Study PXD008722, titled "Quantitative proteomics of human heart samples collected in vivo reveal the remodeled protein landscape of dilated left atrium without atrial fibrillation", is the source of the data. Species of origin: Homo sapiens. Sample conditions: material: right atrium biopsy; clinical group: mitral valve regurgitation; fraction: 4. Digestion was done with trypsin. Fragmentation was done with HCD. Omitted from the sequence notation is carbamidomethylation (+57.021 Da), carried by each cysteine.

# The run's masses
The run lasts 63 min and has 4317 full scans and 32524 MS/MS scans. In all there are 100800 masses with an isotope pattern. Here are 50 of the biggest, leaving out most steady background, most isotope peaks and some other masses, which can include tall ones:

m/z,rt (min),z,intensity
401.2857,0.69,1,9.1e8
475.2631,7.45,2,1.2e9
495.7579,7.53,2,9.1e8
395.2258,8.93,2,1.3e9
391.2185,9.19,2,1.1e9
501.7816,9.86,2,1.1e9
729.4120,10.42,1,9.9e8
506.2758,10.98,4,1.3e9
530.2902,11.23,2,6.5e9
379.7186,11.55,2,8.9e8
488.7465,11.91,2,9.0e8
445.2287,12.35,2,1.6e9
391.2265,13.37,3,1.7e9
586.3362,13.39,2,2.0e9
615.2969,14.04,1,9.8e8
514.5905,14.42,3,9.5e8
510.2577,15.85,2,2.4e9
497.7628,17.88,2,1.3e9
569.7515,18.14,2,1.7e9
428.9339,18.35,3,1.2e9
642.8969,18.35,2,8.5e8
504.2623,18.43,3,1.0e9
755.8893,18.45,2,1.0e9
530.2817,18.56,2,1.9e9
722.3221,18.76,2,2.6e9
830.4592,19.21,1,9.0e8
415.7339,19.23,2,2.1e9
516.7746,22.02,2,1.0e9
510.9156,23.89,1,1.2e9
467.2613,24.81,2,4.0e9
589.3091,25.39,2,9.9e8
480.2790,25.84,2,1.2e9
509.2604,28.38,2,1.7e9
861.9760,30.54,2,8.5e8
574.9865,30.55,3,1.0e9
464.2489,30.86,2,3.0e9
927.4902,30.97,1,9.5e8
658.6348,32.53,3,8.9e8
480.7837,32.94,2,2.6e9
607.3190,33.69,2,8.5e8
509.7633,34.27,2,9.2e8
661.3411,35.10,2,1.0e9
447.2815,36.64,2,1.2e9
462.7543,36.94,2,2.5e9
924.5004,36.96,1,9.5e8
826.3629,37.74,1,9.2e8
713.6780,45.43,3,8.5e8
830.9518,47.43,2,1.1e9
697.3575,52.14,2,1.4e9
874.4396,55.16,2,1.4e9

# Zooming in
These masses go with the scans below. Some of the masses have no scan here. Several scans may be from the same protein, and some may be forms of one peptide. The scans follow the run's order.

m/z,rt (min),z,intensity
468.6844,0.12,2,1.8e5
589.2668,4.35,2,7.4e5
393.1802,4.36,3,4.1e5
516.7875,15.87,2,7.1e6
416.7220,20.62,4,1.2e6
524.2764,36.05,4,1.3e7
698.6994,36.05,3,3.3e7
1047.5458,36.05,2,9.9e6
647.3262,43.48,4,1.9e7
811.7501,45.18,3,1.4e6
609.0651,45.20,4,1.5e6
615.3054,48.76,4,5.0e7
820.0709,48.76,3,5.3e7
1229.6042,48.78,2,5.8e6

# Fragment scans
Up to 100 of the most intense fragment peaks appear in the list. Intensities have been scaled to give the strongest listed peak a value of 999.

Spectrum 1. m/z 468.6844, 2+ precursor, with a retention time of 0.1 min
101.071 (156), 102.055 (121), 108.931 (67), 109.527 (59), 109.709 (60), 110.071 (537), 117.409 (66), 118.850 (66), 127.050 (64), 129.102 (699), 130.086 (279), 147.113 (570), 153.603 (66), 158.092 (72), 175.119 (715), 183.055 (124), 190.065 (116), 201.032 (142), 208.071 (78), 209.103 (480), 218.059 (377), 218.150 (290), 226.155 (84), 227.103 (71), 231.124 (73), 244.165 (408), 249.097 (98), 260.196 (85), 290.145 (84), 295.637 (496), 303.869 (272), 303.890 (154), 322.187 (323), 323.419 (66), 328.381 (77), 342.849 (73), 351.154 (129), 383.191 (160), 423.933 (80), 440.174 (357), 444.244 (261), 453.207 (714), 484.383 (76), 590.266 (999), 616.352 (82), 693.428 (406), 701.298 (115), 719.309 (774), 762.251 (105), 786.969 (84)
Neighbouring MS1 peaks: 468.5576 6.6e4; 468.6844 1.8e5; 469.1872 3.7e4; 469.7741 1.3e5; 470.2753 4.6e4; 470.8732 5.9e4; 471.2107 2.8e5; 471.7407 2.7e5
Annotation:
175.12	y1 +R
290.15	y2 +D
453.21	y3 +Y
590.27	y4 +H
295.64	y4++
719.31	y5 +E
440.17	y6++ +C
218.06	b2 +GC
762.25	b6
158.09	y1-NH3
701.30	y5-H2O
351.15	y5-H2O++
190.07	a2
102.06	imm(E)
110.07	imm(H)
Best hit: GCEHYDR 99%

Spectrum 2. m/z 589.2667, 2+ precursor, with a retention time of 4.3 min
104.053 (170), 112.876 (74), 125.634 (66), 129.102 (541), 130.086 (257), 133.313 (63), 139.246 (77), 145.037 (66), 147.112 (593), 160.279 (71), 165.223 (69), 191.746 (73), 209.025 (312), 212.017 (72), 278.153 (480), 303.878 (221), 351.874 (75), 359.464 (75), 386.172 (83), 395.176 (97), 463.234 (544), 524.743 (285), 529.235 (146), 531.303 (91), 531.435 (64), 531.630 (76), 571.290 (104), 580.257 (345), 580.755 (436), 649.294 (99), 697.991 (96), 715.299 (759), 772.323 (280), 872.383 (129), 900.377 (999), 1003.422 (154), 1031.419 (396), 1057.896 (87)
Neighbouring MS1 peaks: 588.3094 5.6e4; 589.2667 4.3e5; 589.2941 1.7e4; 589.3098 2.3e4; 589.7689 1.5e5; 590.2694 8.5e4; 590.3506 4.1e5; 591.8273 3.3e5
Annotation:
147.11	y1 +K
278.15	y2 +M
463.23	y4 +GQ
649.29	y6 +AD
524.74	y9++ +RQD
529.24	b4
715.30	b6 +AD
772.32	b7 +G
900.38	b8 +Q
1031.42	b9 +M
129.10	y1-H2O
130.09	y1-NH3
872.38	a8
1003.42	a9
580.26	precursor-H2O++
580.76	precursor-NH3++
104.05	imm(M)
Best hit: ERQDADGQMK 99%

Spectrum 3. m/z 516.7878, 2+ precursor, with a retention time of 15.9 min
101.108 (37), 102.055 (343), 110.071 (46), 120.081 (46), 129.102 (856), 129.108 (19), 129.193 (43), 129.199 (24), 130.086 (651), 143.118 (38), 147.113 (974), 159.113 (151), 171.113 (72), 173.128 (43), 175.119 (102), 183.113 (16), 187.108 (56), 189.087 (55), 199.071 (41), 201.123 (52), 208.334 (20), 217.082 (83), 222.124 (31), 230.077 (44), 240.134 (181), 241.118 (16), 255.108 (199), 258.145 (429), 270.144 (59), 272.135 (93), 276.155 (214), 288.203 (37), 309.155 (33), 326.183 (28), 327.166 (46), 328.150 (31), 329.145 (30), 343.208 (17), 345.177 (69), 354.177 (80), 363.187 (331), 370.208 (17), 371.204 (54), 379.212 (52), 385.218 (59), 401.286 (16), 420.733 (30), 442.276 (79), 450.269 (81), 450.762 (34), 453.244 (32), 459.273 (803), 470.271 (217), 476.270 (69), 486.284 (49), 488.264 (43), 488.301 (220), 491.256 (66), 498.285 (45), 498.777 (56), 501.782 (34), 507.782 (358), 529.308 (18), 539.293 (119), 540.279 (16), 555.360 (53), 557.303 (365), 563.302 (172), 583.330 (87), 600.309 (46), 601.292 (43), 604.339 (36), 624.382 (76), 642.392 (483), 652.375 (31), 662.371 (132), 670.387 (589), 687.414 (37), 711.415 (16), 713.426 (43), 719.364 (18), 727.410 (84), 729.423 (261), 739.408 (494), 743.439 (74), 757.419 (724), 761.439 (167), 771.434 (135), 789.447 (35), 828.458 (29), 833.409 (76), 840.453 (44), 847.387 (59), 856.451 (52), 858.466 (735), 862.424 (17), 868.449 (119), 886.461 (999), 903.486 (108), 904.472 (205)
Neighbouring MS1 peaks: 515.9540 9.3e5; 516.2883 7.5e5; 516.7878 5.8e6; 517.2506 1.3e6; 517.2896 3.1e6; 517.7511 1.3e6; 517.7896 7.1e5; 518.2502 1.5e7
Annotation:
147.11	y1 +K
276.16	y2 +E
363.19	y3 +S
476.27	y4 +L
563.30	y5 +S
662.37	y6 +V
761.44	y7 +V
459.27	y8++ +R
272.14	b2 +DR
371.20	b3 +V
470.27	b4 +V
557.30	b5 +S
670.39	b6 +L
757.42	b7 +S
379.21	b7++
886.46	b8 +E
129.10	y1-H2O
130.09	y1-NH3
258.15	y2-H2O
345.18	y3-H2O
450.27	y8-H2O++
450.76	y8-NH3++
255.11	b2-NH3
354.18	b3-NH3
453.24	b4-NH3
539.29	b5-H2O
540.28	b5-NH3
652.38	b6-H2O
739.41	b7-H2O
370.21	b7-H2O++
868.45	b8-H2O
343.21	a3
442.28	a4
529.31	a5
642.39	a6
729.42	a7
858.47	a8
507.78	precursor-H2O++
159.11	internal VS-CO
173.13	internal SL-CO
183.11	internal SL-H2O
187.11	internal VS
189.09	internal SE-CO
199.07	internal SE-H2O
201.12	internal SL
217.08	internal SE
101.11	imm(K)
102.06	imm(E)
Best hit: DRVVSLSEK 99%

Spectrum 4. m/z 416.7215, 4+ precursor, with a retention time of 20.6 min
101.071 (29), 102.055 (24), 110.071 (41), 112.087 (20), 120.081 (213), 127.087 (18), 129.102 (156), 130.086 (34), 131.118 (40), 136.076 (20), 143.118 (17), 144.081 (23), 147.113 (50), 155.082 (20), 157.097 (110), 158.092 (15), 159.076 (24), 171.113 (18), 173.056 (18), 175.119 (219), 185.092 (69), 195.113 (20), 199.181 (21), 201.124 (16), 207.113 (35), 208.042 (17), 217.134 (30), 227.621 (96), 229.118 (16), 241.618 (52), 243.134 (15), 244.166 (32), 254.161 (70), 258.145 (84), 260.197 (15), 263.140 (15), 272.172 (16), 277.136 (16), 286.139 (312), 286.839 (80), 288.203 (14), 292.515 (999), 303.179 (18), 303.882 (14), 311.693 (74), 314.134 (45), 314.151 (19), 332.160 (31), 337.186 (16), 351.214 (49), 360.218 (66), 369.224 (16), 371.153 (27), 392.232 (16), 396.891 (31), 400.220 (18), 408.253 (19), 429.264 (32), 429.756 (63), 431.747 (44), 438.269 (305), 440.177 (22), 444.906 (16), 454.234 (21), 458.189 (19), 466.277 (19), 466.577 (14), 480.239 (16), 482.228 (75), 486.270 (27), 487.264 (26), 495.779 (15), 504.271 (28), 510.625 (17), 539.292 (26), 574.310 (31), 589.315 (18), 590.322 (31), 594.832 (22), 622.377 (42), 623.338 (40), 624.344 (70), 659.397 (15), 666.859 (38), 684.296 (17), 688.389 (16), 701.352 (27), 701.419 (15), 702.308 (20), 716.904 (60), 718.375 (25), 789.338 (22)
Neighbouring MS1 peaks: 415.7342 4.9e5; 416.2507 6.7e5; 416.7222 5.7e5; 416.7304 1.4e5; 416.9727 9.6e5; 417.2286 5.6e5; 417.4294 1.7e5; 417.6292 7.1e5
Annotation:
175.12	y1 +R
622.38	y5
311.69	y5++
438.27	y7++ +PR
292.52	y7+++
495.78	y8++ +D
594.83	y10++ +PT
396.89	y10+++
623.34	y11++ +G
666.86	y12++ +S
444.91	y12+++
185.09	b2 +SP
332.16	b3 +F
789.34	b8
158.09	y1-NH3
303.18	y5-NH3++
429.76	y7-NH3++
487.26	y8-NH3++
314.15	b3-H2O
157.10	a2
127.09	internal GP-CO
155.08	internal GP
195.11	internal PP
254.16	internal PR
314.13	internal PTD
351.21	internal PRP
371.15	internal GPTD
701.42	internal PRPPPR
112.09	imm(R-NH3)
120.08	imm(F)
Best hit: SPFSGPTDPRPPPRR 99%

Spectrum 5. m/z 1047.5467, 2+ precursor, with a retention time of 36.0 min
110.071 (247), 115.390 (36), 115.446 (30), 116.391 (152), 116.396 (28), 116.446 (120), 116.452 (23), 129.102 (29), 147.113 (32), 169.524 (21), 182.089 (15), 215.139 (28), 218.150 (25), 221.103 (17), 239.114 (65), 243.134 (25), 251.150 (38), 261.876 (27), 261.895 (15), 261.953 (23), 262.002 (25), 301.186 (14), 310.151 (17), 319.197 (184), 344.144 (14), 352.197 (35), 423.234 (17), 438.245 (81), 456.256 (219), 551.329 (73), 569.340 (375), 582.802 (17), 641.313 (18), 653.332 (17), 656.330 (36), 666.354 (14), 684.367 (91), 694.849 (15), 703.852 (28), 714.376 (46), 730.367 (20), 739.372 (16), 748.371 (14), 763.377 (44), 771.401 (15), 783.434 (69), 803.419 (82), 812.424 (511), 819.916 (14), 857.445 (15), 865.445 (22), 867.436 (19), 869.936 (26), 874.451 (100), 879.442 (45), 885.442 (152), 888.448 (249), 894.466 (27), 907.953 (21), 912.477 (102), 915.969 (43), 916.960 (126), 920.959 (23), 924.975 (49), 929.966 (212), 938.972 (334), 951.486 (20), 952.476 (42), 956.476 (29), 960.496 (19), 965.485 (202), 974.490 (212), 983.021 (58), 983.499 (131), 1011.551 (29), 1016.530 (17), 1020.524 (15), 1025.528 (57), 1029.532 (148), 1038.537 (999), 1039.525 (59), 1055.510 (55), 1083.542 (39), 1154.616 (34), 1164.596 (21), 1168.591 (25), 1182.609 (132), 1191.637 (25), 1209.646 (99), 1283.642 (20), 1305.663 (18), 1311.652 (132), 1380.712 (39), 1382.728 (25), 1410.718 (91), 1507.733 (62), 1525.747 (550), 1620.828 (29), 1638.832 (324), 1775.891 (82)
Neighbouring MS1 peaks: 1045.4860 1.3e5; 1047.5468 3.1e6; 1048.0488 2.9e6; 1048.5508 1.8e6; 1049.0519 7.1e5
Annotation:
147.11	y1 +K
218.15	y2 +A
319.20	y3 +T
456.26	y4 +H
569.34	y5 +L
684.37	y6 +D
783.43	y7 +V
912.48	y8 +E
1011.55	y9 +V
1209.65	y11 +PT
1380.71	y13 +GN
812.42	y15++ +SR
869.94	y16++ +D
983.02	y18++ +IL
243.13	b2 +EI
714.38	b6
771.40	b7 +G
885.44	b8 +N
1083.54	b10 +PT
1182.61	b11 +V
1311.65	b12 +E
656.33	b12++
1410.72	b13 +V
1525.75	b14 +D
763.38	b14++
1638.83	b15 +L
819.92	b15++
1775.89	b16 +H
888.45	b16++
938.97	b17++ +T
974.49	b18++ +A
129.10	y1-H2O
301.19	y3-H2O
438.25	y4-H2O
551.33	y5-H2O
666.35	y6-H2O
894.47	y8-H2O
1191.64	y11-H2O
803.42	y15-H2O++
867.44	b8-H2O
1164.60	b11-H2O
582.80	b11-H2O++
1507.73	b14-H2O
1620.83	b15-H2O
879.44	b16-H2O++
929.97	b17-H2O++
215.14	a2
857.45	a8
1154.62	a11
1382.73	a13
1038.54	precursor-H2O++
221.10	internal HT-H2O
239.11	internal HT
251.15	internal LH
310.15	internal HTA
344.14	internal EVD
352.20	internal LHT
423.23	internal LHTA
641.31	internal PTVEVD
110.07	imm(H)
Best hit: EILDSRGNPTVEVDLHTAK 99%

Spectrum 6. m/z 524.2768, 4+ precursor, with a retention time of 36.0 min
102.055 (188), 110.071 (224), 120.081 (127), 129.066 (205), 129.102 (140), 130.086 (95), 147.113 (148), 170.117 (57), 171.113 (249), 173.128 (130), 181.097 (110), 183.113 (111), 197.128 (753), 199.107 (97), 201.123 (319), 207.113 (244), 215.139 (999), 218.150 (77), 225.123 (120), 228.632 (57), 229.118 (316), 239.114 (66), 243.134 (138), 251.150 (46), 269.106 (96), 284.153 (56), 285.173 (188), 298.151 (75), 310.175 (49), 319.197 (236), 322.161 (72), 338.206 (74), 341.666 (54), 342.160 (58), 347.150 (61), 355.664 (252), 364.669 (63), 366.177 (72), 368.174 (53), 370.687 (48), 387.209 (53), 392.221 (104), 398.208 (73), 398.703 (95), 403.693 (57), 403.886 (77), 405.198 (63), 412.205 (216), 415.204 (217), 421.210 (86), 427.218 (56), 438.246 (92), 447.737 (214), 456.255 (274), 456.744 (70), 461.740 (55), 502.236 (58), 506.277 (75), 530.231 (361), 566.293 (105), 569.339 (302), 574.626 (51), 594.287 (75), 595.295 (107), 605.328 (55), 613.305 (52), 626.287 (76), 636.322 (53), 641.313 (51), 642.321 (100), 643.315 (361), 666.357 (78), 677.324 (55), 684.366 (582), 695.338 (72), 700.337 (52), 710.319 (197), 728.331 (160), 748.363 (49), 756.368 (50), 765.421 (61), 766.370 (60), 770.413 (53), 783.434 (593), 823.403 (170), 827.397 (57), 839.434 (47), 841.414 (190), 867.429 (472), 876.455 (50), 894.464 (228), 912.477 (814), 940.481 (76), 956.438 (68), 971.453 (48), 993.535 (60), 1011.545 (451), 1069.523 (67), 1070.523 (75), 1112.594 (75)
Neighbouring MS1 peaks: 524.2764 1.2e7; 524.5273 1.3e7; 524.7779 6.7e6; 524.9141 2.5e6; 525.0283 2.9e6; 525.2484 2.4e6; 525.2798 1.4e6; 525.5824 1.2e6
The same neutral mass as scan 5, at another charge and at about the same time. The peaks in common include scan 5's y2, y3, y4, y5, y6, y7, y8 and y9.
Annotation:
147.11	y1 +K
218.15	y2 +A
319.20	y3 +T
456.26	y4 +H
228.63	y4++
569.34	y5 +L
285.17	y5++
684.37	y6 +D
783.43	y7 +V
392.22	y7++
912.48	y8 +E
456.74	y8++
1011.55	y9 +V
506.28	y9++
1112.59	y10 +T
605.33	y11++ +P
403.89	y11+++
243.13	b2 +EI
129.10	y1-H2O
130.09	y1-NH3
201.12	y2-NH3
438.25	y4-H2O
666.36	y6-H2O
765.42	y7-H2O
894.46	y8-H2O
447.74	y8-H2O++
993.54	y9-H2O
225.12	b2-H2O
338.21	b3-H2O
867.43	b8-H2O
102.06	a1
215.14	a2
171.11	internal PT-CO
181.10	internal PT-H2O
199.11	internal PT
229.12	internal LD
239.11	internal HT
251.15	internal LH
366.18	internal DLH
415.20	internal SRGN
427.22	internal PTVE
641.31	internal PTVEVD
110.07	imm(H)
Best hit: EILDSRGNPTVEVDLHTAK 99%

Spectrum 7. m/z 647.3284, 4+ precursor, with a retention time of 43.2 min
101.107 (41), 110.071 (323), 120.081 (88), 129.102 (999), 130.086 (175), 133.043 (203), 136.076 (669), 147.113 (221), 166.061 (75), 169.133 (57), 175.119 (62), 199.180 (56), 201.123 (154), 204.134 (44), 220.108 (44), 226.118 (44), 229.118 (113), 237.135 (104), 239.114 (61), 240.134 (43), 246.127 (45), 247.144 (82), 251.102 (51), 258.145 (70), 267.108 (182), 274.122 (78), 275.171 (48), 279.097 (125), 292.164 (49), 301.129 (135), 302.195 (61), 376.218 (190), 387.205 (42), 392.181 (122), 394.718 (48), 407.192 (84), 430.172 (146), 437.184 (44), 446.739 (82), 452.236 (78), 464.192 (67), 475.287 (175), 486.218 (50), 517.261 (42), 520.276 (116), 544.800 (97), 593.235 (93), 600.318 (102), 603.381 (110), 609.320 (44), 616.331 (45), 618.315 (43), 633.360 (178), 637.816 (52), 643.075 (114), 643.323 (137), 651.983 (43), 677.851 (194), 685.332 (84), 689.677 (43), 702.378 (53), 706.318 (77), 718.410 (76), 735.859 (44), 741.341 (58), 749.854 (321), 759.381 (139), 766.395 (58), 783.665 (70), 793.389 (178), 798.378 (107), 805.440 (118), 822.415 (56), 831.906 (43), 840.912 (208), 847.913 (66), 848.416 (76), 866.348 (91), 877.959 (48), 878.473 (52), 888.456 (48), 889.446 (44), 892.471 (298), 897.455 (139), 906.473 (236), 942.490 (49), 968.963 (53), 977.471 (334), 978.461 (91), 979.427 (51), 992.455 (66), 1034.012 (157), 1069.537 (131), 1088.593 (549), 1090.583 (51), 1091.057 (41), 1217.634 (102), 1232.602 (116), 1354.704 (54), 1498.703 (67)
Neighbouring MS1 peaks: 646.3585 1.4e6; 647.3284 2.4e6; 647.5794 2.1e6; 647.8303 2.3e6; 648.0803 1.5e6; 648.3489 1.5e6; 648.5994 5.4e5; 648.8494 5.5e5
Annotation:
147.11	y1 +K
275.17	y2 +Q
376.22	y3 +T
475.29	y4 +V
603.38	y5 +K
302.20	y5++
718.41	y6 +D
805.44	y7 +S
892.47	y8 +S
446.74	y8++
1088.59	y10 +PV
544.80	y10++
1217.63	y11 +E
609.32	y11++
1354.70	y12 +H
677.85	y12++
452.24	y12+++
759.38	y13++ +Y
840.91	y14++ +Y
897.46	y15++ +L
977.47	y16++ +C
651.98	y16+++
1034.01	y17++ +L
689.68	y17+++
292.16	b2 +KY
407.19	b3 +D
520.28	b4 +L
633.36	b5 +L
793.39	b6 +C
906.47	b7 +L
1069.54	b8 +Y
1232.60	b9 +Y
685.33	b10++ +H
1498.70	b11 +E
749.85	b11++
798.38	b12++ +P
847.91	b13++ +V
992.46	b16++ +SSD
129.10	y1-H2O
130.09	y1-NH3
258.15	y2-NH3
600.32	y11-H2O++
831.91	y14-H2O++
968.96	y16-NH3++
616.33	b5-NH3
888.46	b7-H2O
889.45	b7-NH3
741.34	b11-NH3++
101.11	a1
878.47	a7
643.08	precursor-NH3++++
201.12	internal VT
229.12	internal DL
239.11	internal HE-CO
246.13	internal LC-CO
251.10	internal YD-CO
267.11	internal HE
274.12	internal LC
279.10	internal YD
301.13	internal YH
387.21	internal LLC
392.18	internal YDL
430.17	internal YHE
437.18	internal CLY
464.19	internal YYH
486.22	internal PVSSD
593.24	internal YYHE
110.07	imm(H)
133.04	imm(C(cam))
136.08	imm(Y)
643.32	precursor-NH3++++ isotope
848.42	b13++ isotope
Best hit: KYDLLCLYYHEPVSSDKVTQK 99%

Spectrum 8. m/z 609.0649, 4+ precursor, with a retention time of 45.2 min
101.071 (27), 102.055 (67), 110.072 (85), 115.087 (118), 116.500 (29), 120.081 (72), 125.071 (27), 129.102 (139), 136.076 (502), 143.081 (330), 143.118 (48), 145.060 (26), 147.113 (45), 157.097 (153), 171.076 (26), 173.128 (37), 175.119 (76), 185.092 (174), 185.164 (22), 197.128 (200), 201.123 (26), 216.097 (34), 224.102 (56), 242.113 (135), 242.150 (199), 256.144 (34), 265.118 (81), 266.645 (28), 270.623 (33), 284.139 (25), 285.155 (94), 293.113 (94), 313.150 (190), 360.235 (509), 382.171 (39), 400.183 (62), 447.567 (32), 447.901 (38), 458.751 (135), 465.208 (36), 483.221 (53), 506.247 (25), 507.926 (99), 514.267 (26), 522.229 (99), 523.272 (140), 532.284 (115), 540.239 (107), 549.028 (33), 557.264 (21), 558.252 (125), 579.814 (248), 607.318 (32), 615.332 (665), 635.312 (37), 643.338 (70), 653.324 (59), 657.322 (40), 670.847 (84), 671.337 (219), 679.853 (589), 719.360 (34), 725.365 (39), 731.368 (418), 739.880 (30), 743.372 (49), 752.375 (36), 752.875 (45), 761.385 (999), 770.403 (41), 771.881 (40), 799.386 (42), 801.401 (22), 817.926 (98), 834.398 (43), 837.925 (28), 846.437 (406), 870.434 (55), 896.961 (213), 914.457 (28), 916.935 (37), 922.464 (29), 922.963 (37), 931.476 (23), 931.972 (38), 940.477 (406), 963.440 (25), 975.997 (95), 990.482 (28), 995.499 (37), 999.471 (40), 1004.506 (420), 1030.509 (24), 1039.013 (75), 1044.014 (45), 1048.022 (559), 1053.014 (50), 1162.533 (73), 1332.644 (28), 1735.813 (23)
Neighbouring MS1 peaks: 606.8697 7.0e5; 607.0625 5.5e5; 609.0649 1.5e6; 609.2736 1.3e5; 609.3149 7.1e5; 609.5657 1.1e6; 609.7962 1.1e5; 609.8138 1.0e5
Annotation:
175.12	y1 +R
360.24	y3 +KG
532.28	y5 +GD
266.65	y5++
458.75	y8++ +LRD
523.27	y9++ +E
579.81	y10++ +L
615.33	y11++ +A
679.85	y12++ +E
761.39	y13++ +Y
507.93	y13+++
817.93	y14++ +I
846.44	y15++ +G
896.96	y16++ +T
940.48	y17++ +S
976.00	y18++ +A
1004.51	y19++ +G
1048.02	y20++ +S
731.37	y21+++ +P
143.08	b2 +AA
242.15	b3 +V
799.39	b10
514.27	y5-H2O
670.85	y12-H2O++
671.34	y12-NH3++
752.38	y13-H2O++
752.88	y13-NH3++
837.93	y15-NH3++
931.48	y17-H2O++
931.97	y17-NH3++
995.50	y19-H2O++
1039.01	y20-H2O++
125.07	b2-H2O
115.09	a2
145.06	internal SG
157.10	internal PS-CO
185.09	internal PS
197.13	internal VP
216.10	internal SGA
224.10	internal PSG-H2O
242.11	internal PSG
265.12	internal YE-CO
293.11	internal YE
313.15	internal PSGA
400.18	internal PSGAS
102.06	imm(E)
136.08	imm(Y)
Best hit: AAVPSGASTGIYEALELRDGDKGR 99%

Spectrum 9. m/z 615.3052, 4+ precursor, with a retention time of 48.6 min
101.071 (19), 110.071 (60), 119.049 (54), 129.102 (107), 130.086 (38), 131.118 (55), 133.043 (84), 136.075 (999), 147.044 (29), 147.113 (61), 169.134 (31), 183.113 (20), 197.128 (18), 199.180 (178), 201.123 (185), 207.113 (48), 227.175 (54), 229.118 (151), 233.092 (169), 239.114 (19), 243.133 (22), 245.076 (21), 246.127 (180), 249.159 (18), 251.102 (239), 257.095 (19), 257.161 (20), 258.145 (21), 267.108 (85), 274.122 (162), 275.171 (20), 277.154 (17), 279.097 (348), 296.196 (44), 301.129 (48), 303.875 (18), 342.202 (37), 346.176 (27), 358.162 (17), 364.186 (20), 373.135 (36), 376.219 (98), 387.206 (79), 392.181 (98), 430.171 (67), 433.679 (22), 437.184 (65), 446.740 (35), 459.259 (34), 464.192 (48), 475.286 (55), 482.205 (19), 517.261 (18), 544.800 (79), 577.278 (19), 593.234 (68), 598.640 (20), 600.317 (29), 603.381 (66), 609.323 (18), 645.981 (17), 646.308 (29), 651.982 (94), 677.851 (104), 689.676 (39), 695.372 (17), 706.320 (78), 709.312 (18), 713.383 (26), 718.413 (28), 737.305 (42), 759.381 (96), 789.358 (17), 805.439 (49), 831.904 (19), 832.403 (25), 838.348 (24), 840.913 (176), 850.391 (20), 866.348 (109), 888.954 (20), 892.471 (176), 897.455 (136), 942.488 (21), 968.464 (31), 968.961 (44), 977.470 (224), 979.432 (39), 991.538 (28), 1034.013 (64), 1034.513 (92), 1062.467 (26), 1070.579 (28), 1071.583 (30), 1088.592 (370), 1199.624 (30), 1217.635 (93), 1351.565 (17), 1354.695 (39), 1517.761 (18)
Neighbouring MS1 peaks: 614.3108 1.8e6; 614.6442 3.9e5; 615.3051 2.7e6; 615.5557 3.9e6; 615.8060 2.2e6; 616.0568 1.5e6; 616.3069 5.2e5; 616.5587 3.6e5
Compared with scan 7, this peptide measures about 128.09 Da lighter. Recurring here: that scan's y12++, y13++, y14++, y15++, y16++, y16+++, y17++ and y17+++. Moved by the same mass: that scan's b3 to 279.10 (b2 here), b4 to 392.18 (b3 here).
Annotation:
147.11	y1 +K
275.17	y2 +Q
376.22	y3 +T
475.29	y4 +V
603.38	y5 +K
718.41	y6 +D
805.44	y7 +S
892.47	y8 +S
446.74	y8++
991.54	y9 +V
1088.59	y10 +P
544.80	y10++
1217.64	y11 +E
609.32	y11++
1354.70	y12 +H
677.85	y12++
1517.76	y13 +Y
759.38	y13++
840.91	y14++ +Y
897.46	y15++ +L
598.64	y15+++
977.47	y16++ +C
651.98	y16+++
1034.01	y17++ +L
689.68	y17+++
279.10	b2 +YD
392.18	b3 +L
129.10	y1-H2O
130.09	y1-NH3
257.16	y2-H2O
258.15	y2-NH3
1070.58	y10-H2O
1199.62	y11-H2O
600.32	y11-H2O++
831.90	y14-H2O++
832.40	y14-NH3++
968.46	y16-H2O++
968.96	y16-NH3++
251.10	a2
364.19	a3
169.13	internal PV-CO
183.11	internal VT-H2O
197.13	internal PV
199.18	internal LL-CO
201.12	internal VT
227.18	internal LL
229.12	internal DL
239.11	internal HE-CO
246.13	internal LC-CO
249.16	internal LY-CO
267.11	internal HE
274.12	internal LC
277.15	internal LY
301.13	internal YH
342.20	internal DLL
387.21	internal LLC
430.17	internal YHE
437.18	internal CLY
464.19	internal YYH
577.28	internal LYYH
593.23	internal YYHE
101.07	imm(Q)
110.07	imm(H)
133.04	imm(C(cam))
136.08	imm(Y)
1034.51	y17++ isotope
1071.58	y10-H2O isotope
Best hit: YDLLCLYYHEPVSSDKVTQK 99%

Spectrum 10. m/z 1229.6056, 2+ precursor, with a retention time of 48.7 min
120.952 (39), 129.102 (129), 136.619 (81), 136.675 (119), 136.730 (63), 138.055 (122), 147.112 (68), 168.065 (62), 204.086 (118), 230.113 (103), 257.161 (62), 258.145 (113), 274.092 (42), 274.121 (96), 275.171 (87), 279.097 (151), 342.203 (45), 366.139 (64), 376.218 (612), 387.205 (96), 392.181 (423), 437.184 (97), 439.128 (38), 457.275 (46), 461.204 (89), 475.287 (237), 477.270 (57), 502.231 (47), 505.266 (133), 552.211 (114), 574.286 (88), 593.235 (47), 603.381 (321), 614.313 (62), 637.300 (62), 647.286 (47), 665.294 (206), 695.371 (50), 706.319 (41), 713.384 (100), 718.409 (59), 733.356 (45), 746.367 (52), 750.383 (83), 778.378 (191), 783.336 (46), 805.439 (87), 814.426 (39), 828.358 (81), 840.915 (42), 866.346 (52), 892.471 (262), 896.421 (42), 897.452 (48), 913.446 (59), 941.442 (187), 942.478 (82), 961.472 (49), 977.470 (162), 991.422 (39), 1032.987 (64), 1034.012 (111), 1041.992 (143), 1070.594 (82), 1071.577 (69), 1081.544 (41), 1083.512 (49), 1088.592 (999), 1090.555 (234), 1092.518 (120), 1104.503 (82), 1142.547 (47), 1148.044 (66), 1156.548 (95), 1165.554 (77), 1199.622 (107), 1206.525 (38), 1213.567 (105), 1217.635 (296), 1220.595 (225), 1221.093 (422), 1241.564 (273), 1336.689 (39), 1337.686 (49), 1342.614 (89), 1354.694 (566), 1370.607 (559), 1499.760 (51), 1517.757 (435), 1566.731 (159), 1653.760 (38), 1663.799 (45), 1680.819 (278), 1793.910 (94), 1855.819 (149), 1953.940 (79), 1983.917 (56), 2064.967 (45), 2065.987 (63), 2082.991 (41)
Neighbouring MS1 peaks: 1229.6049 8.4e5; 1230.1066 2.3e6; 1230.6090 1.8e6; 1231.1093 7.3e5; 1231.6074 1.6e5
Same neutral mass as scan 9, at another charge and at about the same time. Shared peaks include scan 9's y10, y11, y12, y13, y14++, y15++, y16++ and y17++.
Annotation:
147.11	y1 +K
275.17	y2 +Q
376.22	y3 +T
475.29	y4 +V
603.38	y5 +K
718.41	y6 +D
805.44	y7 +S
892.47	y8 +S
1088.59	y10 +PV
1217.64	y11 +E
1354.69	y12 +H
1517.76	y13 +Y
1680.82	y14 +Y
840.92	y14++
1793.91	y15 +L
897.45	y15++
1953.94	y16 +C
977.47	y16++
1034.01	y17++ +L
1090.56	y18++ +L
279.10	b2 +YD
392.18	b3 +L
505.27	b4 +L
665.29	b5 +C
778.38	b6 +L
941.44	b7 +Y
1104.50	b8 +Y
1241.56	b9 +H
1370.61	b10 +E
1566.73	b12 +PV
1653.76	b13 +S
1855.82	b15 +SD
1983.92	b16 +K
2082.99	b17 +V
1041.99	b17++
1092.52	b18++ +T
1156.55	b19++ +Q
129.10	y1-H2O
257.16	y2-H2O
258.15	y2-NH3
457.28	y4-H2O
1199.62	y11-H2O
1336.69	y12-H2O
1499.76	y13-H2O
750.38	y13-H2O++
1663.80	y14-NH3
1081.54	y18-H2O++
647.29	b5-H2O
2064.97	b17-H2O
1032.99	b17-H2O++
1083.51	b18-H2O++
1148.04	b19-NH3++
477.27	a4
637.30	a5
913.45	a7
1213.57	a9
1342.61	a10
1220.60	precursor-H2O++
1221.09	precursor-NH3++
230.11	internal TQ
274.12	internal LC
342.20	internal DLL
387.21	internal LLC
437.18	internal CLY
502.23	internal DLLC
593.24	internal YYHE
614.31	internal PVSSDK
1337.69	y12-H2O isotope
2065.99	b17-H2O isotope
Best hit: YDLLCLYYHEPVSSDKVTQK 99%

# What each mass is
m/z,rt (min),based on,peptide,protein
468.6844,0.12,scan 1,GCEHYDR,RCHY1
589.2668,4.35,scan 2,ERQDADGQMK,ROCK2
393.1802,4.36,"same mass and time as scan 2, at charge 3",ERQDADGQMK,ROCK2
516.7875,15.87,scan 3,DRVVSLSEK,CASQ2
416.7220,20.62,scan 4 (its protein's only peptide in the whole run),SPFSGPTDPRPPPRR,RELA (rests on one peptide)
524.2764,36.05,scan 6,EILDSRGNPTVEVDLHTAK,ENO3
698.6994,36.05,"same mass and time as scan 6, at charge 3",EILDSRGNPTVEVDLHTAK,ENO3
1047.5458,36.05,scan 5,EILDSRGNPTVEVDLHTAK,ENO3
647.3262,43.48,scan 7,KYDLLCLYYHEPVSSDKVTQK,CASQ2
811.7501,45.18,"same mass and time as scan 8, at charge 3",AAVPSGASTGIYEALELRDGDKGR,ENO3
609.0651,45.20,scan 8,AAVPSGASTGIYEALELRDGDKGR,ENO3
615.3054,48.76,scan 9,YDLLCLYYHEPVSSDKVTQK,CASQ2
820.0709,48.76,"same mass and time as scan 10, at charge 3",YDLLCLYYHEPVSSDKVTQK,CASQ2
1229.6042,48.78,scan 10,YDLLCLYYHEPVSSDKVTQK,CASQ2

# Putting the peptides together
- Scans 3, 7, 9 and 10: 3 peptides of Calsequestrin-2 (CASQ2, O14958). These scans cover residues 32-40 and 48-68 of its 399 residues.
- Scans 5, 6 and 8: 2 peptides of Beta-enolase (ENO3, P13929). These scans cover residues 10-28 and 33-56 of its 434 residues.